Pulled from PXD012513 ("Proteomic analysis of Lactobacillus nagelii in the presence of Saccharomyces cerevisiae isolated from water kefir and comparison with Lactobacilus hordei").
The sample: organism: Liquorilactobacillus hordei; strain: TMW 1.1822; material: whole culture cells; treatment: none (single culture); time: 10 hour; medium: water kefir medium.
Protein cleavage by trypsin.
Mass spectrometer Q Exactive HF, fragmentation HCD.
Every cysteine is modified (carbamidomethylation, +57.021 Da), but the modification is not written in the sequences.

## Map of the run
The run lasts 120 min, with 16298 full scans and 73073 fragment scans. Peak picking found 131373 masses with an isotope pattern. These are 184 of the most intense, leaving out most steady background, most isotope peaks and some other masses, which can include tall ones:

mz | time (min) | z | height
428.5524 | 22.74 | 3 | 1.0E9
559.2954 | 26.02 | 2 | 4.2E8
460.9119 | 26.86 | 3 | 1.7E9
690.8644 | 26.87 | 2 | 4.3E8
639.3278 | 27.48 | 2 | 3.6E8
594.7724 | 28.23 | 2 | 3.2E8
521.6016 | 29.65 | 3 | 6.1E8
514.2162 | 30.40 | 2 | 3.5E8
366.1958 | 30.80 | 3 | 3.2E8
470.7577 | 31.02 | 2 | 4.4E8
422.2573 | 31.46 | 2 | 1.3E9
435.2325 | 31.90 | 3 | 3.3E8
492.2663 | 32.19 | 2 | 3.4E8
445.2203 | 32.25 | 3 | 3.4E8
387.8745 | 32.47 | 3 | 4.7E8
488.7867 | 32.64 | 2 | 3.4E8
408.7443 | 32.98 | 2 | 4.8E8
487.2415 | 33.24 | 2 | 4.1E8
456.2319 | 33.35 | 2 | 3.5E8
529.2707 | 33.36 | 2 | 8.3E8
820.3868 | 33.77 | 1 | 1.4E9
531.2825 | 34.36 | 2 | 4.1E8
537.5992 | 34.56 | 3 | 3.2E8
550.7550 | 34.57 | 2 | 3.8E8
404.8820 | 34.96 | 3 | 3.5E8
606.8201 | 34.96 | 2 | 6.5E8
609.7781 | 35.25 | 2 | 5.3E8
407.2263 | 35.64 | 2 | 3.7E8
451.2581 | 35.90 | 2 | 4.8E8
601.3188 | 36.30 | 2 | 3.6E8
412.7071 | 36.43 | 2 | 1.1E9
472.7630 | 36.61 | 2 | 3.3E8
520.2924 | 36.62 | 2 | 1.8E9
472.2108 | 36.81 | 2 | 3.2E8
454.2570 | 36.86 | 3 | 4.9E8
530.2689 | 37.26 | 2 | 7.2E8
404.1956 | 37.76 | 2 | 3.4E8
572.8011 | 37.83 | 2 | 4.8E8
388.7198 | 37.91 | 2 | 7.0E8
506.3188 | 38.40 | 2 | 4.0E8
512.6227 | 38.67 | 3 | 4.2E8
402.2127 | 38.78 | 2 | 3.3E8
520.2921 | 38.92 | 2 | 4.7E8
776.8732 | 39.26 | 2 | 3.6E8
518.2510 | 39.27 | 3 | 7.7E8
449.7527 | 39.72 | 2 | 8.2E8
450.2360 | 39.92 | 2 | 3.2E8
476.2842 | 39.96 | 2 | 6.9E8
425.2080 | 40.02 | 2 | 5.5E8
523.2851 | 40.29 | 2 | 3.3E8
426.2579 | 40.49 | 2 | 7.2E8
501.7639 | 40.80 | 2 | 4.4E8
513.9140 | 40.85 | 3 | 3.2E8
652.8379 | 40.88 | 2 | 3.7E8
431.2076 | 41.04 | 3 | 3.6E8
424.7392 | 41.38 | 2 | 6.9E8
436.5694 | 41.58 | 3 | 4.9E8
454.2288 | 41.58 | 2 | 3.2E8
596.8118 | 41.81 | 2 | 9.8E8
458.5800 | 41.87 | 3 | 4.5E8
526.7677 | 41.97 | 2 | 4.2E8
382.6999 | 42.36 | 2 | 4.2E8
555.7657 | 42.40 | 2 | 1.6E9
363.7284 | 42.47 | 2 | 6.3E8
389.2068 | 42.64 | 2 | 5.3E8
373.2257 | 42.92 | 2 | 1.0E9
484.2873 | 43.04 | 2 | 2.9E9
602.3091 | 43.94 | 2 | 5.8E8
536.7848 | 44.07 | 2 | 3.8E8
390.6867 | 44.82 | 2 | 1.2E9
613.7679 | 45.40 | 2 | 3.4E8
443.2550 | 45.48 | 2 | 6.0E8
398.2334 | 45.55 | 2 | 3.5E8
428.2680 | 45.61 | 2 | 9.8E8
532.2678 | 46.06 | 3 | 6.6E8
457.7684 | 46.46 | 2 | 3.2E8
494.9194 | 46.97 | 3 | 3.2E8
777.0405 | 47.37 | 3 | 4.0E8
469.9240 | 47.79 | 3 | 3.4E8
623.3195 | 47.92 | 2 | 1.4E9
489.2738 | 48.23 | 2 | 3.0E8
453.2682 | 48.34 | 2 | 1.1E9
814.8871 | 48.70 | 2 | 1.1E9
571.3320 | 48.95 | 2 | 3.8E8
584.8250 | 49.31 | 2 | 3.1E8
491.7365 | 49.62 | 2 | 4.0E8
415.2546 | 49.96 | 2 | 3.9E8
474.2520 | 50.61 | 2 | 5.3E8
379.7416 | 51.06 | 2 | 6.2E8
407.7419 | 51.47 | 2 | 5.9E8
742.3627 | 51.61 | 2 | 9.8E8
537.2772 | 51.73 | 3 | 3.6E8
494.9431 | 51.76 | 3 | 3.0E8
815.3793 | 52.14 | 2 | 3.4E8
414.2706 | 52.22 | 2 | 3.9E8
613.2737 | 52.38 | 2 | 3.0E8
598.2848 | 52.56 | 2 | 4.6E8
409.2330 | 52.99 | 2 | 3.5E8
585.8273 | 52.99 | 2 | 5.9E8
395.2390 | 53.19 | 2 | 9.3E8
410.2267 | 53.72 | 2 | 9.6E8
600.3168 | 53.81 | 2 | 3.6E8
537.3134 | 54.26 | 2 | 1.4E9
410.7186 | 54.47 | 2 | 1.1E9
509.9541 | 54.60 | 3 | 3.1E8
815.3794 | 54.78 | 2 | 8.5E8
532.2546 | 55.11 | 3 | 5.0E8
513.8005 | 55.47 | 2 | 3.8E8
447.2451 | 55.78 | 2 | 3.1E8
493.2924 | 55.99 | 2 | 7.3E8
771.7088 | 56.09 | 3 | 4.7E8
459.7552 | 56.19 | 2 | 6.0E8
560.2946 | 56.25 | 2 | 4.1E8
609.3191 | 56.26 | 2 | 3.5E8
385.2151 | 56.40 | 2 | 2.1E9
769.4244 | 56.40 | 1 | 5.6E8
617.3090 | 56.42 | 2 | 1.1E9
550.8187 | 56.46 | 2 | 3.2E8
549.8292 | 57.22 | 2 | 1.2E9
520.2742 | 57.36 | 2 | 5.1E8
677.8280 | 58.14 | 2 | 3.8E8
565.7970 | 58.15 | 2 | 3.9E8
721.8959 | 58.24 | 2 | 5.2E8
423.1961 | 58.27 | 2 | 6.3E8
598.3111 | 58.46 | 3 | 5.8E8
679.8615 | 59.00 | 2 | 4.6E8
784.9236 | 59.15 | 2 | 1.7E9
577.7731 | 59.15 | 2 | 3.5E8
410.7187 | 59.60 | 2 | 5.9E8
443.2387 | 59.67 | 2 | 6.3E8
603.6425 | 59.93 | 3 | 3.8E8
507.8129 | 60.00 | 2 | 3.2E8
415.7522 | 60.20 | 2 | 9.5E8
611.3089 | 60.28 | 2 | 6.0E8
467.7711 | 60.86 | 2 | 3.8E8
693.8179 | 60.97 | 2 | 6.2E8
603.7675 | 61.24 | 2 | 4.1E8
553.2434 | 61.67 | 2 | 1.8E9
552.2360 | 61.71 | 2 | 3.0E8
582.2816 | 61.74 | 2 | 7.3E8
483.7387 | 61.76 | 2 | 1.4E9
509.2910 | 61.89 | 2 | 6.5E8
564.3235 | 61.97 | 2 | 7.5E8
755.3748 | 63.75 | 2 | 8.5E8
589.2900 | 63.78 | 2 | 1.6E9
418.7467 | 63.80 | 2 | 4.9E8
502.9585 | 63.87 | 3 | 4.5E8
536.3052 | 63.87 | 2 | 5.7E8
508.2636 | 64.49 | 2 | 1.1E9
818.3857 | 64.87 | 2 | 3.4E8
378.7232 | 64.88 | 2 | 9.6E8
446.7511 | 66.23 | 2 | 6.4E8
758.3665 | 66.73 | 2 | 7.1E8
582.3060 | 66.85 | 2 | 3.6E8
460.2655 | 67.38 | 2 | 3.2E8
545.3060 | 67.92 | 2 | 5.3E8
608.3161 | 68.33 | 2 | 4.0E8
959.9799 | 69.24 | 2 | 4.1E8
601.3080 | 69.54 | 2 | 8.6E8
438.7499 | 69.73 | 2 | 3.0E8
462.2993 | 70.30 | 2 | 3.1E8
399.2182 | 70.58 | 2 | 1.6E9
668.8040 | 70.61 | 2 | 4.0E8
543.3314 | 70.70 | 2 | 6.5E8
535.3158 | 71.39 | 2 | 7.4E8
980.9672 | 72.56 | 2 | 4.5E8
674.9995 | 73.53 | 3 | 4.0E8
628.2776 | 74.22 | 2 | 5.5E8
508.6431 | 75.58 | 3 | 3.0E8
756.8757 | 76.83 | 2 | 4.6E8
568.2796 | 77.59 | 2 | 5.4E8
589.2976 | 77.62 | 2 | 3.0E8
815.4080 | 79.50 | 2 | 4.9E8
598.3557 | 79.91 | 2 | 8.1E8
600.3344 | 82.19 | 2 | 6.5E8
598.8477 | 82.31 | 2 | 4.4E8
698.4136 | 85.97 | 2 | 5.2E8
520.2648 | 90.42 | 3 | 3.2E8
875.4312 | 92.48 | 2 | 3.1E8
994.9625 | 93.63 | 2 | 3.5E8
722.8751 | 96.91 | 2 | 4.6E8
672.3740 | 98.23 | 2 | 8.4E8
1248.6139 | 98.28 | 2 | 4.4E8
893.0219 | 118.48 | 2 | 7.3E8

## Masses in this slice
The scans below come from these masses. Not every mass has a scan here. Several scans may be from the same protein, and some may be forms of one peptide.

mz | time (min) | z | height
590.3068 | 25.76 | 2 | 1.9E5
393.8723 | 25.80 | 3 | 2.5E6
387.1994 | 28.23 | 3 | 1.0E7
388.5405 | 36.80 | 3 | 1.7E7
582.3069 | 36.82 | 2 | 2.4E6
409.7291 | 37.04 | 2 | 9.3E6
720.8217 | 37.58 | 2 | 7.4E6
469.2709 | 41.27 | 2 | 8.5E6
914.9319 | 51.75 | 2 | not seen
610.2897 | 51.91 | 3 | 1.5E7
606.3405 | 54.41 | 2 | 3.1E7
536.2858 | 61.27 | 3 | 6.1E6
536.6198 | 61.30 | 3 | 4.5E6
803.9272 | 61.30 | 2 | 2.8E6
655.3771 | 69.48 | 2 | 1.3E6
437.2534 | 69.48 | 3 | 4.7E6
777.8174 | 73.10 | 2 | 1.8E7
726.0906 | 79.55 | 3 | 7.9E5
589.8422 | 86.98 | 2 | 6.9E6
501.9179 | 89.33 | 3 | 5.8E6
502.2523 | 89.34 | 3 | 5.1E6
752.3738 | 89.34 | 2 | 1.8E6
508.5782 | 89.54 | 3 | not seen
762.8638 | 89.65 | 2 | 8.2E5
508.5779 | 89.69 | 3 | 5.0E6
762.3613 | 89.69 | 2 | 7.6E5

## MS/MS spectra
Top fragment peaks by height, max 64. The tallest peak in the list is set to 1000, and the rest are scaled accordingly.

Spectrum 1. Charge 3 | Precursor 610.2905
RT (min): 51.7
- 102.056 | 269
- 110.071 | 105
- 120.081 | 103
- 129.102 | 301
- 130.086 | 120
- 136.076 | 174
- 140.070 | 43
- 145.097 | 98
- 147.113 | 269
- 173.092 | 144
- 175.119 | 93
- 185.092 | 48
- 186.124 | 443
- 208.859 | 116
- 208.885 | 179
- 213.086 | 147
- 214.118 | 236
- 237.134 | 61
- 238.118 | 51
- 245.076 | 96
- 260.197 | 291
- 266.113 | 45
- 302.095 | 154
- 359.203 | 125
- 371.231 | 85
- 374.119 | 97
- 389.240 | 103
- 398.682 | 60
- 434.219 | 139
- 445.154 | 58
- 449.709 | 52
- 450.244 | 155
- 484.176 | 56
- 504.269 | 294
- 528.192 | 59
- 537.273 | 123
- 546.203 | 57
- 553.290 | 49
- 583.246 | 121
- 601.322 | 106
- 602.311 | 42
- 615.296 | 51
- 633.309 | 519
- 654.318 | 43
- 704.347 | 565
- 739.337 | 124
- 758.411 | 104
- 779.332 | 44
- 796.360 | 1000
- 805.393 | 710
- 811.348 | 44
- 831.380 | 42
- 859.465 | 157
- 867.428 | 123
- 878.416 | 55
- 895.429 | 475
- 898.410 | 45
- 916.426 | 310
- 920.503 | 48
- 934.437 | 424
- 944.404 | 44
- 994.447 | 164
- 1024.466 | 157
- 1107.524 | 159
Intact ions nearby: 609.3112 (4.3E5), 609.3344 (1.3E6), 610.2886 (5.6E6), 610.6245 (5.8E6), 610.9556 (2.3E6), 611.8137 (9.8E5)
Fragment assignments: 147.11 [y1], 260.20 [y2], 389.24 [y3], 504.27 [y4], 633.31 [y5], 704.35 [y6], 805.39 [y7], 934.44 [y8], 214.12 [b2], 450.24 [b4], 537.27 [b5], 739.34 [b7], 796.36 [b8], 398.68 [b8^2], 895.43 [b9], 1024.47 [b10], 129.10 [y1-H2O], 130.09 [y1-NH3], 371.23 [y3-H2O], 615.30 [y5-H2O], 916.43 [y8-H2O], 779.33 [b8-NH3], 186.12 [a2], 867.43 [a9], 145.10 [internal-TA-CO], 173.09 [internal-TA], 237.13 [internal-VH], 245.08 [internal-ED], 374.12 [internal-EDE], 445.15 [internal-AEDE], 102.06 [imm E], 110.07 [imm H]
Call: NVVHSSDGVETAEDEIK - near certain
From: Nucleoside diphosphate kinase (BSQ49_05360, A0A3Q8CSQ7, Liquorilactobacillus hordei)

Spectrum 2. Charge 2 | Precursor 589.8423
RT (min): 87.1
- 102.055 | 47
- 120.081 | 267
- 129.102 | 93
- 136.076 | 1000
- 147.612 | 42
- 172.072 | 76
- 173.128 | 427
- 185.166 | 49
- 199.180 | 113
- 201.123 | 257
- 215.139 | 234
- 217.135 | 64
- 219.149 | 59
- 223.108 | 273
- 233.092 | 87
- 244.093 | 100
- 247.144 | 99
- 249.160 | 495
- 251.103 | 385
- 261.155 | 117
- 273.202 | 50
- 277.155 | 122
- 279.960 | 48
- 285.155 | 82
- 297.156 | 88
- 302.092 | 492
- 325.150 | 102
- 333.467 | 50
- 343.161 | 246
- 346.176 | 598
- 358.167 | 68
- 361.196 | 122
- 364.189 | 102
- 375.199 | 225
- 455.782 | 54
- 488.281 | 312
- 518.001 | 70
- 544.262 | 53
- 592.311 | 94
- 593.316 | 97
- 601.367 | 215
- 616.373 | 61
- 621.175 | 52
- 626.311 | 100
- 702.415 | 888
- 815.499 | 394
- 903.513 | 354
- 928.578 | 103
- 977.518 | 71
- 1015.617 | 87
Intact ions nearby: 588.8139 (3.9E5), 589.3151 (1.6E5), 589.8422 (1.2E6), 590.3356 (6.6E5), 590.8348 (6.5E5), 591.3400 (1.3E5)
Fragment assignments: 261.16 [y2], 375.20 [y3], 488.28 [y4], 601.37 [y5], 702.42 [y6], 815.50 [y7], 928.58 [y8], 1015.62 [y9], 251.10 [b2], 364.19 [b3], 129.10 [y1-H2O], 233.09 [b2-H2O], 346.18 [b3-H2O], 223.11 [a2], 173.13 [internal-SI-CO], 201.12 [internal-SI], 215.14 [internal-IT], 136.08 [imm Y]
Call: YSIITIINNK - near certain
From: Streptomycin biosynthesis protein StrF domain-containing protein (BSQ49_03985, A0A3S6QN82, Liquorilactobacillus hordei)

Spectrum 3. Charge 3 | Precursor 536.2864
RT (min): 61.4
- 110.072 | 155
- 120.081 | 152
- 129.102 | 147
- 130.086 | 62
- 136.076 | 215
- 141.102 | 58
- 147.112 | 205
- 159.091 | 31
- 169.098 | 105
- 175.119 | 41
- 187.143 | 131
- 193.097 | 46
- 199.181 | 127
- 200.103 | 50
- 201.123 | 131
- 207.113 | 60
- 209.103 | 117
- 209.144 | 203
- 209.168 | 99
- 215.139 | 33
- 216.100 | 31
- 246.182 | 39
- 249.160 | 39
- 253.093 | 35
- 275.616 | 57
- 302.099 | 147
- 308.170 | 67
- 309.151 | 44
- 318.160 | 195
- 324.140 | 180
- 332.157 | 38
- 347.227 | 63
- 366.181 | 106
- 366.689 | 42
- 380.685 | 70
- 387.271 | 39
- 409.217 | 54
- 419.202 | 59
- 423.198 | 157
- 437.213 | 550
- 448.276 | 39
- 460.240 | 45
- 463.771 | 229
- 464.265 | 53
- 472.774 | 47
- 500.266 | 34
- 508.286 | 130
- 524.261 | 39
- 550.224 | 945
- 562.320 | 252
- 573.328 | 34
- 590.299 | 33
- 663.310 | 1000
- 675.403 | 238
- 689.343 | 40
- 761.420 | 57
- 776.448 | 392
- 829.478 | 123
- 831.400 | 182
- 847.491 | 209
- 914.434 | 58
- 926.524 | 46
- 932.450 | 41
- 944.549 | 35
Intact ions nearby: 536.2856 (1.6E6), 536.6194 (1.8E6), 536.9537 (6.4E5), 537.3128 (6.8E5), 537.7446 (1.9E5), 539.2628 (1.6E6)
Fragment assignments: 147.11 [y1], 246.18 [y2], 347.23 [y3], 448.28 [y4], 562.32 [y5], 675.40 [y6], 776.45 [y7], 847.49 [y8], 944.55 [y9], 472.77 [y9^2], 550.22 [b4], 275.62 [b4^2], 663.31 [b5], 332.16 [b5^2], 380.69 [b6^2], 831.40 [b7], 932.45 [b8], 129.10 [y1-H2O], 130.09 [y1-NH3], 829.48 [y8-H2O], 926.52 [y9-H2O], 463.77 [y9-H2O^2], 464.27 [y9-NH3^2], 914.43 [b8-H2O], 141.10 [internal-PA-CO], 169.10 [internal-PA], 187.14 [internal-TL-CO], 201.12 [internal-TV], 215.14 [internal-TL], 136.08 [imm Y]
Call: YRDDLPATLNTTVK - near certain
From: Streptomycin biosynthesis protein StrF domain-containing protein (BSQ49_03985, A0A3S6QN82, Liquorilactobacillus hordei)

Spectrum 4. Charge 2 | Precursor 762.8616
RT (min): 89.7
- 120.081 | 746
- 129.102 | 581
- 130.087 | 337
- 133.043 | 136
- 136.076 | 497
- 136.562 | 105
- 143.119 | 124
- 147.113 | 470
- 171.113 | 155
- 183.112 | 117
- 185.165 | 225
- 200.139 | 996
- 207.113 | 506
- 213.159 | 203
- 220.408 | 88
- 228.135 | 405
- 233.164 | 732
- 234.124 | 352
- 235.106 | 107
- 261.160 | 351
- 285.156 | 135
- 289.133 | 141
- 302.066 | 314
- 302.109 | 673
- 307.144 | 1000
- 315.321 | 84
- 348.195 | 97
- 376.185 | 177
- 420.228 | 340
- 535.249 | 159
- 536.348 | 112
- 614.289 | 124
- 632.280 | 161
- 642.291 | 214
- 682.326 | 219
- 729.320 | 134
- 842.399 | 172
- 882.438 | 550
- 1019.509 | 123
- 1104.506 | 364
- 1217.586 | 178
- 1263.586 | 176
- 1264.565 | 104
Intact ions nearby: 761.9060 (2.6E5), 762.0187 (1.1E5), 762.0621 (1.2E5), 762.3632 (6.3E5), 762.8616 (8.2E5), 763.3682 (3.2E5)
Fragment assignments: 147.11 [y1], 307.14 [y2], 420.23 [y3], 535.25 [y4], 682.33 [y5], 882.44 [y7], 1019.51 [y8], 1263.59 [y10], 632.28 [y10^2], 261.16 [b2], 376.19 [b3], 642.29 [b5], 729.32 [b6], 842.40 [b7], 1104.51 [b9], 1217.59 [b10], 129.10 [y1-H2O], 130.09 [y1-NH3], 289.13 [y2-H2O], 233.16 [a2], 348.20 [a3], 120.08 [imm F], 133.04 [imm C(cam)]
Call: FLDEHSLFDICK at M+1 - near certain
From: Streptomycin biosynthesis protein StrF domain-containing protein (BSQ49_03985, A0A3S6QN82, Liquorilactobacillus hordei)

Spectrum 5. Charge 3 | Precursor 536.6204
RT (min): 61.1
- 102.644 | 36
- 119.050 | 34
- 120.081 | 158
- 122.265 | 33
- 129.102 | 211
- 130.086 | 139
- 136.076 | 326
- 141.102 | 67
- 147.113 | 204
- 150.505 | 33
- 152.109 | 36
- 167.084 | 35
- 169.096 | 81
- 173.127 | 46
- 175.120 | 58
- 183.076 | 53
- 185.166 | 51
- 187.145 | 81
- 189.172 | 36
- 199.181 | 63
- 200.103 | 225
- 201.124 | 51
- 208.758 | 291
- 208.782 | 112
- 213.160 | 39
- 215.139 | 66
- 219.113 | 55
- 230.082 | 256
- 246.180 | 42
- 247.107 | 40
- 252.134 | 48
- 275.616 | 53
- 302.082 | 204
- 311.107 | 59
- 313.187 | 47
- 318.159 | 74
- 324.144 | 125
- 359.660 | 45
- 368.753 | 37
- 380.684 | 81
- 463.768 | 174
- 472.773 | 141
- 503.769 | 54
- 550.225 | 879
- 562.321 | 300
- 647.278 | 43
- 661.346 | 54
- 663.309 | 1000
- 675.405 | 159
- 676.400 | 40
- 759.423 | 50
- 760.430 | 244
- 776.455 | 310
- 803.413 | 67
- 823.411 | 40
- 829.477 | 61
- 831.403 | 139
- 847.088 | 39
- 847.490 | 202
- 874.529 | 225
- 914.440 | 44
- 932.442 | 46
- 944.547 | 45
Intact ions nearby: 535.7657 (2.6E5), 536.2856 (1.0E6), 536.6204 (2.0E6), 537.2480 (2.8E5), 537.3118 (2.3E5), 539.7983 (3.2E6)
Fragment assignments: 147.11 [y1], 246.18 [y2], 562.32 [y5], 675.41 [y6], 776.46 [y7], 847.49 [y8], 944.55 [y9], 472.77 [y9^2], 550.23 [b4], 275.62 [b4^2], 663.31 [b5], 380.68 [b6^2], 831.40 [b7], 932.44 [b8], 129.10 [y1-H2O], 130.09 [y1-NH3], 759.42 [y7-NH3], 829.48 [y8-H2O], 463.77 [y9-H2O^2], 914.44 [b8-H2O], 141.10 [internal-PA-CO], 169.10 [internal-PA], 173.13 [internal-TV-CO], 187.15 [internal-TL-CO], 201.12 [internal-TV], 215.14 [internal-TL], 136.08 [imm Y], 760.43 [y7-NH3 M+1]
Call: YRDDLPATLNTTVK at M+1 - near certain
From: Streptomycin biosynthesis protein StrF domain-containing protein (BSQ49_03985, A0A3S6QN82, Liquorilactobacillus hordei)

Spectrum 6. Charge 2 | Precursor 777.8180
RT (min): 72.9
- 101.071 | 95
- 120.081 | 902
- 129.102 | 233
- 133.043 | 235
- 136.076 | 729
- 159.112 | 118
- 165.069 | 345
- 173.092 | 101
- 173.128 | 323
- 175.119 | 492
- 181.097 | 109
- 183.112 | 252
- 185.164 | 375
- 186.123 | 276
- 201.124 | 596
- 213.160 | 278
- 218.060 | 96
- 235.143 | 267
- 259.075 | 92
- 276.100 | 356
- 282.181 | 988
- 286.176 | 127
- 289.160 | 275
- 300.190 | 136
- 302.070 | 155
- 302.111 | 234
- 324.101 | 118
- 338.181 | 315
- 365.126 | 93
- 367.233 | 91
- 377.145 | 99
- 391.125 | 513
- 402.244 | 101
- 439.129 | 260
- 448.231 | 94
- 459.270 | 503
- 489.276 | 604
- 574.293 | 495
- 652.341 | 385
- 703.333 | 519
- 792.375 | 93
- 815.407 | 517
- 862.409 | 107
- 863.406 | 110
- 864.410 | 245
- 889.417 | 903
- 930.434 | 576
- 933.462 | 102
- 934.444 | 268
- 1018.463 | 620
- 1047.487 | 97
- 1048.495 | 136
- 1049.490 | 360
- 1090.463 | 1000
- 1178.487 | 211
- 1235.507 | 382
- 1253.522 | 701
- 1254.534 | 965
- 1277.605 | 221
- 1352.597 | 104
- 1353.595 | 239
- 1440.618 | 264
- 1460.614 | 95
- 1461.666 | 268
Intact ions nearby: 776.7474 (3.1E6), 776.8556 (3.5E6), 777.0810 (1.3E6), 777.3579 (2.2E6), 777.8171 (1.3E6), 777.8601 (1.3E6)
Fragment assignments: 175.12 [y1], 402.24 [y3], 459.27 [y4], 574.29 [y5], 703.33 [y6], 889.42 [y7], 1018.46 [y8], 1178.49 [y9], 1235.51 [y10], 377.15 [b4], 302.11 [b3-H2O], 365.13 [internal-FGC], 120.08 [imm F], 133.04 [imm C(cam)]
Call: GDFGCEWEDGNLR - near certain
From: Nucleoside diphosphate kinase (BSQ49_05360, A0A3Q8CSQ7, Liquorilactobacillus hordei)

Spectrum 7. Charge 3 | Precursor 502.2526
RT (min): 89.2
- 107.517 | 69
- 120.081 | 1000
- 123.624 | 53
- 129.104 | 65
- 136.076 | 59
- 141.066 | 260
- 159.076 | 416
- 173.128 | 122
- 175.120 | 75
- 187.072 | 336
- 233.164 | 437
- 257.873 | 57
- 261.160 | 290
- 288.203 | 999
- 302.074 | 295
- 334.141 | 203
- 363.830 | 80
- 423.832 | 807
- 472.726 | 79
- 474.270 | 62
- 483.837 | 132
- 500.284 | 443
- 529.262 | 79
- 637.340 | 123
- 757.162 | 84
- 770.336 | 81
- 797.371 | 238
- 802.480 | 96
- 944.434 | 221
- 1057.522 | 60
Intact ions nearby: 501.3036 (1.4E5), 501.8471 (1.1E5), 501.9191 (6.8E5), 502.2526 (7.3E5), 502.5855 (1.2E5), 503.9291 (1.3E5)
Fragment assignments: 175.12 [y1], 288.20 [y2], 500.28 [y4], 637.34 [y5], 797.37 [y6], 944.43 [y7], 472.73 [y7^2], 1057.52 [y8], 529.26 [y8^2], 187.07 [b2], 334.14 [b3], 159.08 [a2], 233.16 [internal-FL-CO], 261.16 [internal-FL], 120.08 [imm F]
Call: GEFLIFCHPDIR at M+1 - near certain
From: Streptomycin biosynthesis protein StrF domain-containing protein (BSQ49_03985, A0A3S6QN82, Liquorilactobacillus hordei)

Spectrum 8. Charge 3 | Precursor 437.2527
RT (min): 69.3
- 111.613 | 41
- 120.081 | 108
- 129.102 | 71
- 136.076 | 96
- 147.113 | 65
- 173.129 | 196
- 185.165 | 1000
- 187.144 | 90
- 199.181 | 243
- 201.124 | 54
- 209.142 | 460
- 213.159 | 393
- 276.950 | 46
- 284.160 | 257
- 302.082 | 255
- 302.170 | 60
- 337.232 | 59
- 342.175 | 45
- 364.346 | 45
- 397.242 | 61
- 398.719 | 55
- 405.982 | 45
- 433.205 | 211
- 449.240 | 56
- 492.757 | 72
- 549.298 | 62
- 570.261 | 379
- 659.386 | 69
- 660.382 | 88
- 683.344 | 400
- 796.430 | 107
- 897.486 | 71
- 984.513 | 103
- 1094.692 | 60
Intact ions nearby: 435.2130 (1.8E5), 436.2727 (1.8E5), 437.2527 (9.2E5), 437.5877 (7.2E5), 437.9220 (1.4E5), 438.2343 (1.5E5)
Fragment assignments: 147.11 [y1], 433.21 [y4], 570.26 [y5], 683.34 [y6], 342.18 [y6^2], 796.43 [y7], 398.72 [y7^2], 897.49 [y8], 449.24 [y8^2], 984.51 [y9], 492.76 [y9^2], 549.30 [y10^2], 213.16 [b2], 129.10 [y1-H2O], 185.17 [a2], 173.13 [internal-LS-CO], 201.12 [internal-LS], 284.16 [internal-LST-H2O], 302.17 [internal-LST]
Call: VLLSTIIHGNDK - near certain
From: Streptomycin biosynthesis protein StrF domain-containing protein (BSQ49_03985, A0A3S6QN82, Liquorilactobacillus hordei)

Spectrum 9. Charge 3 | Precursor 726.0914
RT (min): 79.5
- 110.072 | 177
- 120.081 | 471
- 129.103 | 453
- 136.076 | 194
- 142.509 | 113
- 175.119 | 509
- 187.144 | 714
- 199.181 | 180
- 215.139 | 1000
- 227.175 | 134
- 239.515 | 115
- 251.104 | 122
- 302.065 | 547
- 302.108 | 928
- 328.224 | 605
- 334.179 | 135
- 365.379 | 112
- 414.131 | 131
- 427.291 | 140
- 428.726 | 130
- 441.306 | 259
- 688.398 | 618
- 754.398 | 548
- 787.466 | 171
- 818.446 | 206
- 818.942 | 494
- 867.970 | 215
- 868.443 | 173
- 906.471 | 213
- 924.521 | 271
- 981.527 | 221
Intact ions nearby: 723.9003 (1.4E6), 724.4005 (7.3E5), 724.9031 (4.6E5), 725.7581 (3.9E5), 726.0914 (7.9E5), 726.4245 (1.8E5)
Fragment assignments: 175.12 [y1], 688.40 [y6], 787.47 [y7], 924.52 [y8], 754.40 [y15^2], 818.45 [y16^2], 867.97 [y17^2], 215.14 [b2], 328.22 [b3], 441.31 [b4], 187.14 [a2], 199.18 [internal-LI-CO], 227.18 [internal-LI], 110.07 [imm H], 818.94 [y16^2 M+1]
Call: TLILVKPDGVSAGHVGEIITR at M+1 - very likely
From: Nucleoside diphosphate kinase (BSQ49_05360, A0A3Q8CSQ7, Liquorilactobacillus hordei)

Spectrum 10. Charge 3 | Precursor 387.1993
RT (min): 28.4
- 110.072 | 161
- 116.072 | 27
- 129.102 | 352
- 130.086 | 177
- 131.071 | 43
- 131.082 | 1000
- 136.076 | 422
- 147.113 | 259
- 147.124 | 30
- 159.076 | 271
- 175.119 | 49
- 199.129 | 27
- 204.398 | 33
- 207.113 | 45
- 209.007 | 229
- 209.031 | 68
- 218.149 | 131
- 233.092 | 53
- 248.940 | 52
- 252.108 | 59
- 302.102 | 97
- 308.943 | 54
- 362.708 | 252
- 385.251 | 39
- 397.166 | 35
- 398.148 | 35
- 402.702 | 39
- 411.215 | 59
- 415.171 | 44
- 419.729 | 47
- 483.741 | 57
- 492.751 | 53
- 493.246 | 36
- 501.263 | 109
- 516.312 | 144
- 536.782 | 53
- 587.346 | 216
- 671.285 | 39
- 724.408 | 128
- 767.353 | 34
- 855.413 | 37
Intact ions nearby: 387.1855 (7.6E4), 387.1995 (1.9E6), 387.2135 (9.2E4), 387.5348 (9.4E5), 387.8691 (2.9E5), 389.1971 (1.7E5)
Fragment assignments: 147.11 [y1], 218.15 [y2], 516.31 [y5], 587.35 [y6], 724.41 [y7], 362.71 [y7^2], 419.73 [y8^2], 501.26 [y9^2], 536.78 [y10^2], 159.08 [b2], 129.10 [y1-H2O], 130.09 [y1-NH3], 411.22 [y8-NH3^2], 492.75 [y9-NH3^2], 131.08 [a2], 252.11 [internal-NH], 415.17 [internal-YNH], 110.07 [imm H], 136.08 [imm Y]
Call: SAYNHAANLAK - near certain
From: Streptomycin biosynthesis protein StrF domain-containing protein (BSQ49_03985, A0A3S6QN82, Liquorilactobacillus hordei)

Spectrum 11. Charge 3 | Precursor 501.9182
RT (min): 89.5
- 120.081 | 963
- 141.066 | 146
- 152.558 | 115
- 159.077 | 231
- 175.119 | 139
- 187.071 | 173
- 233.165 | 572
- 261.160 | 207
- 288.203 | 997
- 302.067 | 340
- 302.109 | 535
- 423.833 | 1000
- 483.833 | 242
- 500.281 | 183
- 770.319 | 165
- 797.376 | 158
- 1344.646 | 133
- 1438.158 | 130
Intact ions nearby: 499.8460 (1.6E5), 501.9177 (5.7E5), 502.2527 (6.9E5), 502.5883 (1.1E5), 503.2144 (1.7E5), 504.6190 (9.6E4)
Fragment assignments: 175.12 [y1], 288.20 [y2], 500.28 [y4], 797.38 [y6], 187.07 [b2], 159.08 [a2], 233.17 [internal-FL-CO], 261.16 [internal-FL], 120.08 [imm F]
Call: GEFLIFCHPDIR - very likely
From: Streptomycin biosynthesis protein StrF domain-containing protein (BSQ49_03985, A0A3S6QN82, Liquorilactobacillus hordei)

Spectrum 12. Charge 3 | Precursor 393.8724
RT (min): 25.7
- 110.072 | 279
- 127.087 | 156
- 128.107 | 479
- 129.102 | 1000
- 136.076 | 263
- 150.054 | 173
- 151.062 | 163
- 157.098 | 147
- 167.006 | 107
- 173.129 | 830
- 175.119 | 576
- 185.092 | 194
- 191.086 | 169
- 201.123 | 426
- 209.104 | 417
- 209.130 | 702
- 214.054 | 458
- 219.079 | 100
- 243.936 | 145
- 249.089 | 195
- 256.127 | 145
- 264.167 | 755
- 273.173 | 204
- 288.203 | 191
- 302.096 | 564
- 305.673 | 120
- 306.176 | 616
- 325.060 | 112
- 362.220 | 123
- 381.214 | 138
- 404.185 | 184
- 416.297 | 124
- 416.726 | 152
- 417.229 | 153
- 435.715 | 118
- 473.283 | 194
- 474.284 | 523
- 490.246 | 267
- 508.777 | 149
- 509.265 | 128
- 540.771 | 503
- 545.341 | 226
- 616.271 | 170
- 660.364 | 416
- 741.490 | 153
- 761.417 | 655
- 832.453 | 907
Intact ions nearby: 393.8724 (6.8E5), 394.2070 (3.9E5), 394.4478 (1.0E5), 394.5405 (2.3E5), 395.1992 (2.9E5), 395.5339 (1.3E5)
Fragment assignments: 175.12 [y1], 288.20 [y2], 416.30 [y3], 545.34 [y4], 273.17 [y4^2], 660.36 [y5], 761.42 [y6], 381.21 [y6^2], 832.45 [y7], 416.73 [y7^2], 490.25 [y8^2], 540.77 [y9^2], 201.12 [b2], 264.17 [y4-H2O^2], 173.13 [a2], 191.09 [internal-M[Oxidation]A-CO], 219.08 [internal-M[Oxidation]A], 249.09 [internal-TM[Oxidation]], 417.23 [y7^2 M+1]
Call: VTM[Oxidation]ATDEKLR - near certain
From: Nucleoside diphosphate kinase (BSQ49_05360, A0A3Q8CSQ7, Liquorilactobacillus hordei)

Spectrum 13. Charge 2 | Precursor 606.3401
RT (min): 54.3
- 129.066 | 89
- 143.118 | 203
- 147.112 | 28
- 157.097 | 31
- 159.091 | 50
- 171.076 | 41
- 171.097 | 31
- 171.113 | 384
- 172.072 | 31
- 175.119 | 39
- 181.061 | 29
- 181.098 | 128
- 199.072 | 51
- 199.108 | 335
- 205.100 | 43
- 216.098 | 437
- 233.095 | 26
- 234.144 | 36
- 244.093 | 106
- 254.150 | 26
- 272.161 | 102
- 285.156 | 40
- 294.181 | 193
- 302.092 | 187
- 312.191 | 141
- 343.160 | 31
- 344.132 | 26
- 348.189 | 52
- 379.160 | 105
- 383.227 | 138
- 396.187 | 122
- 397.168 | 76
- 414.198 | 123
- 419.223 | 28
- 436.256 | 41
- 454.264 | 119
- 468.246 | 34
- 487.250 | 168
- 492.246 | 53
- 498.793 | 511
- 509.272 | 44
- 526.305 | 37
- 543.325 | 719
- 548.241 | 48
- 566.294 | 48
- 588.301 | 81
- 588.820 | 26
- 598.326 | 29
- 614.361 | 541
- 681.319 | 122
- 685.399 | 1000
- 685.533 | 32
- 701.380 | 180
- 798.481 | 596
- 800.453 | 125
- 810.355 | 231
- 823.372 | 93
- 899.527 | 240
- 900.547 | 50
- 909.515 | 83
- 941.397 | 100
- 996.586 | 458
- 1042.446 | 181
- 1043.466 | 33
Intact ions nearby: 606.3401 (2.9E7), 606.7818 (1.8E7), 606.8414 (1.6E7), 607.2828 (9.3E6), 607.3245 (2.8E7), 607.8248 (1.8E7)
Fragment assignments: 175.12 [y1], 543.33 [y5], 614.36 [y6], 685.40 [y7], 798.48 [y8], 899.53 [y9], 996.59 [y10], 498.79 [y10^2], 216.10 [b2], 414.20 [b4], 199.07 [b2-NH3], 396.19 [b4-H2O], 397.17 [b4-NH3], 509.27 [b5-H2O], 285.16 [a3], 181.10 [internal-PT-H2O], 199.11 [internal-PT], 254.15 [internal-GTI-H2O], 272.16 [internal-GTI], 294.18 [internal-PTL-H2O], 312.19 [internal-PTL], 383.23 [internal-PTLA], 454.26 [internal-PTLAA]
Call: TNPTLAAPGTIR - near certain
From: Nucleoside diphosphate kinase (BSQ49_05360, A0A3Q8CSQ7, Liquorilactobacillus hordei)
Looks chimeric with: GLNEVITPDQK, 2+, precursor 607.32. Ions: 147.11 [y1], 171.11 [b2], 487.25 [y4], 588.30 [y5], 701.38 [y6], 800.45 [y7]

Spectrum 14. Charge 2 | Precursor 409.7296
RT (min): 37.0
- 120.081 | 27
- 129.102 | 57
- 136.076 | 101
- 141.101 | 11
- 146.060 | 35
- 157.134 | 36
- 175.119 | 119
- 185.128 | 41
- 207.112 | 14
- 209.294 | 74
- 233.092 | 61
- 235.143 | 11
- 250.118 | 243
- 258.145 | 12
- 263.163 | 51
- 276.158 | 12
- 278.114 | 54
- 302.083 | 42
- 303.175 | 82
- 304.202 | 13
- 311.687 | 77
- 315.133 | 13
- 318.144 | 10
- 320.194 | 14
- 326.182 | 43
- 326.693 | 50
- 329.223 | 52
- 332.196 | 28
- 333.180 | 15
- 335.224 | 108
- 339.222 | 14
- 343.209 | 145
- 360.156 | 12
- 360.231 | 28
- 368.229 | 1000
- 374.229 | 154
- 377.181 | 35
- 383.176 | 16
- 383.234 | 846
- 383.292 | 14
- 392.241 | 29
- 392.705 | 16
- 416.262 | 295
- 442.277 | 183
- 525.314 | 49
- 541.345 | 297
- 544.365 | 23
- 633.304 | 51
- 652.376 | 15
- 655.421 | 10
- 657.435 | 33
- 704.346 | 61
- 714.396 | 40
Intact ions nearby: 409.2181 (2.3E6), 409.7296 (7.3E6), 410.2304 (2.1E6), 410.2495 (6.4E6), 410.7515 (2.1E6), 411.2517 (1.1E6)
Fragment assignments: 175.12 [y1], 343.21 [y3], 442.28 [y4], 541.35 [y5], 278.11 [b2], 377.18 [b3], 326.18 [y3-NH3], 360.16 [b3-NH3], 250.12 [a2], 136.08 [imm Y]
Call: NYVVPAR - near certain
From: Streptomycin biosynthesis protein StrF domain-containing protein (BSQ49_03985, A0A3S6QN82, Liquorilactobacillus hordei)

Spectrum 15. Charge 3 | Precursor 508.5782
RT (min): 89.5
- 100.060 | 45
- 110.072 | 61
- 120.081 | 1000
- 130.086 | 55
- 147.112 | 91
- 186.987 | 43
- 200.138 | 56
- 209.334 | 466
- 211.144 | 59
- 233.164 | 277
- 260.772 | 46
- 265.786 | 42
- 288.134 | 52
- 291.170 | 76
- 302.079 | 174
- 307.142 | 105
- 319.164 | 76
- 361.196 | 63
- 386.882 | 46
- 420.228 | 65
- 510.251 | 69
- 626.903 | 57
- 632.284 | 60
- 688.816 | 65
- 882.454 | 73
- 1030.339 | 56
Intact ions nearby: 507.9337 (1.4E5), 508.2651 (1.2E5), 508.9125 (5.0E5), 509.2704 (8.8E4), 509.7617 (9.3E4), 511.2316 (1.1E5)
Fragment assignments: 147.11 [y1], 307.14 [y2], 420.23 [y3], 510.25 [y8^2], 632.28 [y10^2], 130.09 [y1-NH3], 233.16 [a2], 110.07 [imm H], 120.08 [imm F]
Call: FLDEHSLFDICK - near certain
From: Streptomycin biosynthesis protein StrF domain-containing protein (BSQ49_03985, A0A3S6QN82, Liquorilactobacillus hordei)

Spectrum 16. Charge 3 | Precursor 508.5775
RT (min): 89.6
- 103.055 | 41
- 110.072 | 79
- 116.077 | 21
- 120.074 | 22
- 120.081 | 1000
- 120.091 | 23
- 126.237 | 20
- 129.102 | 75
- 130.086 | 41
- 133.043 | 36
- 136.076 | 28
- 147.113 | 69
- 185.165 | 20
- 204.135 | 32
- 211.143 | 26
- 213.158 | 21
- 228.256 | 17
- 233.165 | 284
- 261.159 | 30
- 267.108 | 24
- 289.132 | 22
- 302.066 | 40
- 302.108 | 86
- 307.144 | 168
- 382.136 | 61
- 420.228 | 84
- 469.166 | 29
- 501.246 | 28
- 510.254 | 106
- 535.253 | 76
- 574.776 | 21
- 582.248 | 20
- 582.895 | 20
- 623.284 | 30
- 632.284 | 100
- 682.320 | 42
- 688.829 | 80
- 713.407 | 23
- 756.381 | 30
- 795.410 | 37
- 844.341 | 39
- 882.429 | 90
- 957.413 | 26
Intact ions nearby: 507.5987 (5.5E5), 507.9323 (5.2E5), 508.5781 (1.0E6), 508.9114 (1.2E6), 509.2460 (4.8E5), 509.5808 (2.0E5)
The same precursor as scan 15 and at about the same time. The peaks in common include that scan's y1, y2, y3, y8^2 and y10^2.
Fragment assignments: 147.11 [y1], 307.14 [y2], 420.23 [y3], 535.25 [y4], 682.32 [y5], 795.41 [y6], 882.43 [y7], 510.25 [y8^2], 574.78 [y9^2], 632.28 [y10^2], 688.83 [y11^2], 261.16 [b2], 129.10 [y1-H2O], 130.09 [y1-NH3], 289.13 [y2-H2O], 501.25 [y8-H2O^2], 623.28 [y10-H2O^2], 233.17 [a2], 267.11 [internal-EH], 382.14 [internal-DEH], 469.17 [internal-DEHS], 110.07 [imm H], 120.08 [imm F], 133.04 [imm C(cam)]
Call: FLDEHSLFDICK - near certain
From: Streptomycin biosynthesis protein StrF domain-containing protein (BSQ49_03985, A0A3S6QN82, Liquorilactobacillus hordei)

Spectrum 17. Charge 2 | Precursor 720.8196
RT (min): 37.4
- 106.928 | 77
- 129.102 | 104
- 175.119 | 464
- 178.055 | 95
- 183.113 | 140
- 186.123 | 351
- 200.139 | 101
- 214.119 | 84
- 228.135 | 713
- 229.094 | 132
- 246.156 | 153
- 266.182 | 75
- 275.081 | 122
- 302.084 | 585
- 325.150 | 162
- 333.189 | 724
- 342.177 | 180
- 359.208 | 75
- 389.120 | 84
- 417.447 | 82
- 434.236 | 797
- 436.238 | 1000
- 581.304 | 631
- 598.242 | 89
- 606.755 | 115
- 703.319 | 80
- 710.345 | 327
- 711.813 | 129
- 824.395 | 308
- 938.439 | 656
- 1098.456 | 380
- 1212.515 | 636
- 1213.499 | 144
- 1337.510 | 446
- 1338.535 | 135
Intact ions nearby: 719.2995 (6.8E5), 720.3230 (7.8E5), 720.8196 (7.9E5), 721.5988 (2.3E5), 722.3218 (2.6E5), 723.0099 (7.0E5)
Fragment assignments: 175.12 [y1], 246.16 [y2], 333.19 [y3], 434.24 [y4], 581.30 [y5], 710.35 [y6], 824.40 [y7], 938.44 [y8], 1098.46 [y9], 1212.52 [y10], 606.76 [y10^2], 228.14 [b2], 342.18 [b3], 325.15 [b3-NH3], 598.24 [b5-H2O], 200.14 [a2], 711.81 [p-NH3^2], 229.09 [internal-NN], 275.08 [internal-NC]
Call: INNCNNEFTSAR at M+1 - near certain
From: Streptomycin biosynthesis protein StrF domain-containing protein (BSQ49_03985, A0A3S6QN82, Liquorilactobacillus hordei)

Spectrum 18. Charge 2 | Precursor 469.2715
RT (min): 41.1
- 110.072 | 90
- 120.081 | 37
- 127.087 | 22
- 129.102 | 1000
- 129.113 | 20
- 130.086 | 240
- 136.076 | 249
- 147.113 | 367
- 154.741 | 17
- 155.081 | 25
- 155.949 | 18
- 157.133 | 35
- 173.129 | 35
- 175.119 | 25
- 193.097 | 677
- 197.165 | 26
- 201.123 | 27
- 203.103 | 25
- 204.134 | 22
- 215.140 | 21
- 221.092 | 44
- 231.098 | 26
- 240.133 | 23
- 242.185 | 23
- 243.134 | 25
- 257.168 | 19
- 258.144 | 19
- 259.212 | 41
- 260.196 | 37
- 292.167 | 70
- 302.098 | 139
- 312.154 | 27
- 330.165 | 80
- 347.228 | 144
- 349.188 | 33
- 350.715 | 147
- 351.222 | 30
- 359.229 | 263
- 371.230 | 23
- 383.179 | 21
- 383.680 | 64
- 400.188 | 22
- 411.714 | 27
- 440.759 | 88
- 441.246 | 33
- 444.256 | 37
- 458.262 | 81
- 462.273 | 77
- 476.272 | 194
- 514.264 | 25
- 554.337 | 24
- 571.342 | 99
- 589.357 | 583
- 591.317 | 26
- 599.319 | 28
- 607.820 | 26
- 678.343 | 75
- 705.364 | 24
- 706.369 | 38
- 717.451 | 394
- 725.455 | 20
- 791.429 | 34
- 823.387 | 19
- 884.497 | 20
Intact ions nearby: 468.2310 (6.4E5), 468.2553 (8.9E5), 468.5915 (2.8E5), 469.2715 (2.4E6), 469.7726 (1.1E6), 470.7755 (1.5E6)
Fragment assignments: 147.11 [y1], 260.20 [y2], 347.23 [y3], 476.27 [y4], 589.36 [y5], 717.45 [y6], 359.23 [y6^2], 440.76 [y7^2], 221.09 [b2], 349.19 [b3], 462.27 [b4], 591.32 [b5], 678.34 [b6], 791.43 [b7], 129.10 [y1-H2O], 130.09 [y1-NH3], 242.19 [y2-H2O], 458.26 [y4-H2O], 571.34 [y5-H2O], 350.72 [y6-NH3^2], 444.26 [b4-H2O], 193.10 [a2], 173.13 [internal-SL-CO], 201.12 [internal-SL], 215.14 [internal-IE-CO], 243.13 [internal-IE], 292.17 [internal-YK], 312.15 [internal-IES-H2O], 330.17 [internal-IES], 371.23 [internal-KIE], 136.08 [imm Y]
Call: GYKIESLK - near certain
From: Nucleoside diphosphate kinase (BSQ49_05360, A0A3Q8CSQ7, Liquorilactobacillus hordei)

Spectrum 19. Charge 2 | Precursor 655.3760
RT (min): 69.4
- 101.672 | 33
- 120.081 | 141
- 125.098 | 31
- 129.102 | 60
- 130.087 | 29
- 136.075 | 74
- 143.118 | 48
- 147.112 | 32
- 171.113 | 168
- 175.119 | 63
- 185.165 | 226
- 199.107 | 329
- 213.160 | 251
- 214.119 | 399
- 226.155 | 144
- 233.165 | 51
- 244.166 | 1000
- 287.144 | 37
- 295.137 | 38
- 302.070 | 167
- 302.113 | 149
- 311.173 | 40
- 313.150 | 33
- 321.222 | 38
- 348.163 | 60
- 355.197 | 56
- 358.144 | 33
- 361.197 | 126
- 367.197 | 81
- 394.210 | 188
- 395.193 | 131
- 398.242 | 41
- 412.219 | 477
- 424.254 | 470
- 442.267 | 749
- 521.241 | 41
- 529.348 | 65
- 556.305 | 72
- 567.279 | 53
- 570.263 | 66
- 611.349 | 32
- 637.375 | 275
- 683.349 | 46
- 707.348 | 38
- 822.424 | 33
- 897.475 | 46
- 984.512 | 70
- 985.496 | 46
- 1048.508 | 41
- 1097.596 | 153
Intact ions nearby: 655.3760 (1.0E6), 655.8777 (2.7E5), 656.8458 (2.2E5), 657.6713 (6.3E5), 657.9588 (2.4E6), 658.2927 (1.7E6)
Same neutral mass as scan 8, at another charge and at about the same time. The peaks in common include scan 8's b2, y1, y5, y6, y8 and y9.
Fragment assignments: 147.11 [y1], 570.26 [y5], 683.35 [y6], 897.48 [y8], 984.51 [y9], 1097.60 [y10], 213.16 [b2], 129.10 [y1-H2O], 130.09 [y1-NH3], 185.17 [a2]
Call: VLLSTIIHGNDK - very likely
From: Streptomycin biosynthesis protein StrF domain-containing protein (BSQ49_03985, A0A3S6QN82, Liquorilactobacillus hordei)

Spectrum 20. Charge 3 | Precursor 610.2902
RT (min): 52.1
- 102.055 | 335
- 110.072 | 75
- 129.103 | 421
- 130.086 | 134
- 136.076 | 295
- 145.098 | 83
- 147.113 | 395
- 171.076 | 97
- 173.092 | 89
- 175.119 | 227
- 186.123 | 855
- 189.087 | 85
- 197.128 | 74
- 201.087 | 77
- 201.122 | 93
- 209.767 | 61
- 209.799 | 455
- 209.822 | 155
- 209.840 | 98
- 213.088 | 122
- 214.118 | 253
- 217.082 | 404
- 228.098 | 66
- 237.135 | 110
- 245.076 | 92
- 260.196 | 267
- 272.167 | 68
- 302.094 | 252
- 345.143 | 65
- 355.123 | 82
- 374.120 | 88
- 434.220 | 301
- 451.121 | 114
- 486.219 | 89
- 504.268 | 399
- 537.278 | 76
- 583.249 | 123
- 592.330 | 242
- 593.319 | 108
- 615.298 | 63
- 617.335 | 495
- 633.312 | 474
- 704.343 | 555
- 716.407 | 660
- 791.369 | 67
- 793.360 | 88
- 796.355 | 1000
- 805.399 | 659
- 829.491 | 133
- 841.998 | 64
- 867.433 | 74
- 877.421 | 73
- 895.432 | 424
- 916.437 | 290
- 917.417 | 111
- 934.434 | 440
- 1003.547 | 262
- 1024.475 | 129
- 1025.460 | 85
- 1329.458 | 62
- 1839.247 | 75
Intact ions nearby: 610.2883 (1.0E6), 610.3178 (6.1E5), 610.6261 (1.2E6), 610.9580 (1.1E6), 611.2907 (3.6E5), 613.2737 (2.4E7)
The same precursor as scan 1 and at about the same time. The peaks in common include that scan's b10, y1, y2, y4, y5, y6, y7 and y8.
Fragment assignments: 147.11 [y1], 260.20 [y2], 504.27 [y4], 633.31 [y5], 704.34 [y6], 805.40 [y7], 934.43 [y8], 214.12 [b2], 537.28 [b5], 796.36 [b8], 895.43 [b9], 1024.48 [b10], 129.10 [y1-H2O], 130.09 [y1-NH3], 615.30 [y5-H2O], 916.44 [y8-H2O], 917.42 [y8-NH3], 877.42 [b9-H2O], 186.12 [a2], 867.43 [a9], 145.10 [internal-TA-CO], 173.09 [internal-TA], 201.09 [internal-AE], 217.08 [internal-ED-CO], 237.14 [internal-VH], 245.08 [internal-ED], 374.12 [internal-EDE], 102.06 [imm E], 110.07 [imm H]
Call: NVVHSSDGVETAEDEIK - near certain
From: Nucleoside diphosphate kinase (BSQ49_05360, A0A3Q8CSQ7, Liquorilactobacillus hordei)

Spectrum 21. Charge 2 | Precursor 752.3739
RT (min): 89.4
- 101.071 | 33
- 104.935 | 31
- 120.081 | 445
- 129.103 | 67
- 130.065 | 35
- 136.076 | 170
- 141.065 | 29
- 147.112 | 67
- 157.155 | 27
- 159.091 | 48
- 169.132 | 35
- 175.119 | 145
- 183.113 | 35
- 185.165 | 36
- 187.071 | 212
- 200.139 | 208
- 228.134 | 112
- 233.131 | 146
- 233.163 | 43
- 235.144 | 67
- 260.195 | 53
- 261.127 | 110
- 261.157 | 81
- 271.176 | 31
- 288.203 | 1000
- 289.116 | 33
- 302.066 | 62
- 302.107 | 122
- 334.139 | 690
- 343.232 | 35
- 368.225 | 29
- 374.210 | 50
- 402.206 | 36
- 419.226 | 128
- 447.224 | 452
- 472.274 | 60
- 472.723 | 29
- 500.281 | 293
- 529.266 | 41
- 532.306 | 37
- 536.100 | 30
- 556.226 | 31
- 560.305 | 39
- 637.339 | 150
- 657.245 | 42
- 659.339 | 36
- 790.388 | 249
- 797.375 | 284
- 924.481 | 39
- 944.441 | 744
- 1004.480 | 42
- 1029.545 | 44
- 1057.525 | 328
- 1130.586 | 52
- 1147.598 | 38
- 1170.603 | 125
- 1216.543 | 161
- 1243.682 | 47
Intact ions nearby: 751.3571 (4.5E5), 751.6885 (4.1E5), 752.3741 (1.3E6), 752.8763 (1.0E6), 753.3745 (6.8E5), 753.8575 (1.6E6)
Same neutral mass as scan 11, in a different charge state and at about the same time. Shared peaks include that scan's b2, y1, y2, y4 and y6.
Fragment assignments: 175.12 [y1], 288.20 [y2], 500.28 [y4], 637.34 [y5], 797.38 [y6], 944.44 [y7], 472.72 [y7^2], 1057.53 [y8], 529.27 [y8^2], 1170.60 [y9], 659.34 [y10^2], 187.07 [b2], 334.14 [b3], 447.22 [b4], 560.31 [b5], 1216.54 [b10], 271.18 [y2-NH3], 419.23 [a4], 233.16 [internal-FL-CO], 261.16 [internal-FL], 120.08 [imm F]
Call: GEFLIFCHPDIR - near certain
From: Streptomycin biosynthesis protein StrF domain-containing protein (BSQ49_03985, A0A3S6QN82, Liquorilactobacillus hordei)

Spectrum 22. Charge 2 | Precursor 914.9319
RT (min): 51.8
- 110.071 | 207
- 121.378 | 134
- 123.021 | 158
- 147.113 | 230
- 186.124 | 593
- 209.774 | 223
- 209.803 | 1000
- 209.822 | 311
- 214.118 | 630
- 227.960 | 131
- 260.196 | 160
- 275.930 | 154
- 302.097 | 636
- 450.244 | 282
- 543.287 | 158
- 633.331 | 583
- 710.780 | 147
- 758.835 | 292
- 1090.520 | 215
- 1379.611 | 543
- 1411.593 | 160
The same neutral mass as scan 1, at another charge and at about the same time. Recurring here: scan 1's b2, b4, y1 and y2.
Fragment assignments: 147.11 [y1], 260.20 [y2], 1090.52 [y10], 1379.61 [y13], 758.84 [y14^2], 214.12 [b2], 450.24 [b4], 186.12 [a2], 110.07 [imm H]
Call: NVVHSSDGVETAEDEIK - very likely
From: Nucleoside diphosphate kinase (BSQ49_05360, A0A3Q8CSQ7, Liquorilactobacillus hordei)

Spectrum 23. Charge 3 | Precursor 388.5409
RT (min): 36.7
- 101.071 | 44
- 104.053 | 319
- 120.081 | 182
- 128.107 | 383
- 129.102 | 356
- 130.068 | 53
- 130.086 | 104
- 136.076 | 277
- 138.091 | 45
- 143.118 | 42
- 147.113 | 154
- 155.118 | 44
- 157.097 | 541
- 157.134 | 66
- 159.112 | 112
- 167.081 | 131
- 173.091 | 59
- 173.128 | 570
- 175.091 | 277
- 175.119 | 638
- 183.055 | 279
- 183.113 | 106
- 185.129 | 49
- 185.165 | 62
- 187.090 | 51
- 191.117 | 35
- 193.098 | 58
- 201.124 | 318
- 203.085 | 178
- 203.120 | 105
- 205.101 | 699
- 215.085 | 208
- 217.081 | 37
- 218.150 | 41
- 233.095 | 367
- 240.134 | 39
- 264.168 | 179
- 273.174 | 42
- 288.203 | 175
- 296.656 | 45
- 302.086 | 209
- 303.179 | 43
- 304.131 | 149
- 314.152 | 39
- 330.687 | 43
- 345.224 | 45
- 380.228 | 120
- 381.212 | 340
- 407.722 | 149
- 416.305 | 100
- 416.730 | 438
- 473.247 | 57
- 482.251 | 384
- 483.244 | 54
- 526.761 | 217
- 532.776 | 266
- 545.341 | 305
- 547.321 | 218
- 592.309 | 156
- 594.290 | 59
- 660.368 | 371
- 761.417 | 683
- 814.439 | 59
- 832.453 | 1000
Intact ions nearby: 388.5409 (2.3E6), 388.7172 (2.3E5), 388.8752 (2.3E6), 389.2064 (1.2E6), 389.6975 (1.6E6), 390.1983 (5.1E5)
Relative to scan 12, the neutral mass is about 15.99 Da lighter. Recurring here: that scan's y2, y4, y4^2, y5, y6, y6^2, y7 and y7^2. Shifted by that mass, divided by the ion's charge: scan 12's y8^2 to 482.25, y9^2 to 532.78.
Fragment assignments: 175.12 [y1], 288.20 [y2], 545.34 [y4], 273.17 [y4^2], 660.37 [y5], 330.69 [y5^2], 761.42 [y6], 381.21 [y6^2], 832.45 [y7], 416.73 [y7^2], 482.25 [y8^2], 532.78 [y9^2], 201.12 [b2], 264.17 [y4-H2O^2], 814.44 [y7-H2O], 407.72 [y7-H2O^2], 473.25 [y8-H2O^2], 183.11 [b2-H2O], 314.15 [b3-H2O], 173.13 [a2], 173.09 [internal-AT], 175.09 [internal-MA-CO], 203.09 [internal-MA], 205.10 [internal-TM-CO], 215.09 [internal-TM-H2O], 217.08 [internal-TD], 233.10 [internal-TM], 304.13 [internal-TMA], 104.05 [imm M]
Call: VTMATDEKLR - near certain
From: Nucleoside diphosphate kinase (BSQ49_05360, A0A3Q8CSQ7, Liquorilactobacillus hordei)

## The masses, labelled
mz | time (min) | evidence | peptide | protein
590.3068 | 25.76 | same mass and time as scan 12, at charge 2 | VTM[Oxidation]ATDEKLR | Nucleoside diphosphate kinase (A0A3Q8CSQ7)
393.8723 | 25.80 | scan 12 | VTM[Oxidation]ATDEKLR | Nucleoside diphosphate kinase (A0A3Q8CSQ7)
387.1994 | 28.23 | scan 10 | SAYNHAANLAK | Streptomycin biosynthesis protein StrF domain-containing protein (A0A3S6QN82)
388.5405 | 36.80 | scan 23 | VTMATDEKLR | Nucleoside diphosphate kinase (A0A3Q8CSQ7)
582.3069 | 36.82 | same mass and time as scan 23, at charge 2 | VTMATDEKLR | Nucleoside diphosphate kinase (A0A3Q8CSQ7)
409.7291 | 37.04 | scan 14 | NYVVPAR | Streptomycin biosynthesis protein StrF domain-containing protein (A0A3S6QN82)
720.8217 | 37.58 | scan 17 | INNCNNEFTSAR at M+1 | Streptomycin biosynthesis protein StrF domain-containing protein (A0A3S6QN82)
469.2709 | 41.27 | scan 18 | GYKIESLK | Nucleoside diphosphate kinase (A0A3Q8CSQ7)
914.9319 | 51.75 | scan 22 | NVVHSSDGVETAEDEIK | Nucleoside diphosphate kinase (A0A3Q8CSQ7)
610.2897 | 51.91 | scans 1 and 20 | NVVHSSDGVETAEDEIK | Nucleoside diphosphate kinase (A0A3Q8CSQ7)
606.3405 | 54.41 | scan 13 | TNPTLAAPGTIR | Nucleoside diphosphate kinase (A0A3Q8CSQ7)
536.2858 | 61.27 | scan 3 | YRDDLPATLNTTVK | Streptomycin biosynthesis protein StrF domain-containing protein (A0A3S6QN82)
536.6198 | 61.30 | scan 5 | YRDDLPATLNTTVK at M+1 | Streptomycin biosynthesis protein StrF domain-containing protein (A0A3S6QN82)
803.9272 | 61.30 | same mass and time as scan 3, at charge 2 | YRDDLPATLNTTVK | Streptomycin biosynthesis protein StrF domain-containing protein (A0A3S6QN82)
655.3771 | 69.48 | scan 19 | VLLSTIIHGNDK | Streptomycin biosynthesis protein StrF domain-containing protein (A0A3S6QN82)
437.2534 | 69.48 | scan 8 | VLLSTIIHGNDK | Streptomycin biosynthesis protein StrF domain-containing protein (A0A3S6QN82)
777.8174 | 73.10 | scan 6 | GDFGCEWEDGNLR | Nucleoside diphosphate kinase (A0A3Q8CSQ7)
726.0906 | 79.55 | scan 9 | TLILVKPDGVSAGHVGEIITR at M+1 | Nucleoside diphosphate kinase (A0A3Q8CSQ7)
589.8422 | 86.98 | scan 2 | YSIITIINNK | Streptomycin biosynthesis protein StrF domain-containing protein (A0A3S6QN82)
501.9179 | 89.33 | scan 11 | GEFLIFCHPDIR | Streptomycin biosynthesis protein StrF domain-containing protein (A0A3S6QN82)
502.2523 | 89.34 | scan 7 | GEFLIFCHPDIR at M+1 | Streptomycin biosynthesis protein StrF domain-containing protein (A0A3S6QN82)
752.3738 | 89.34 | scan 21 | GEFLIFCHPDIR | Streptomycin biosynthesis protein StrF domain-containing protein (A0A3S6QN82)
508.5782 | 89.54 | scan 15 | FLDEHSLFDICK | Streptomycin biosynthesis protein StrF domain-containing protein (A0A3S6QN82)
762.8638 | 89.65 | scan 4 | FLDEHSLFDICK at M+1 | Streptomycin biosynthesis protein StrF domain-containing protein (A0A3S6QN82)
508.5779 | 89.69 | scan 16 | FLDEHSLFDICK | Streptomycin biosynthesis protein StrF domain-containing protein (A0A3S6QN82)
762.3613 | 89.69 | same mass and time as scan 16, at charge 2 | FLDEHSLFDICK | Streptomycin biosynthesis protein StrF domain-containing protein (A0A3S6QN82)

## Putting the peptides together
- Scans 1, 6, 9, 12, 13, 18, 20, 22 and 23: 6 peptides of Nucleoside diphosphate kinase (BSQ49_05360, A0A3Q8CSQ7, Liquorilactobacillus hordei). These scans cover residues 6-26, 31-48 and 93-134 of its 140 residues.
- Scans 2, 3, 4, 5, 7, 8, 10, 11, 14, 15, 16, 17, 19 and 21: 8 peptides of Streptomycin biosynthesis protein StrF domain-containing protein (BSQ49_03985, A0A3S6QN82, Liquorilactobacillus hordei). These scans cover residues 11-20, 43-89, 115-126, 184-190 and 215-228 of its 259 residues.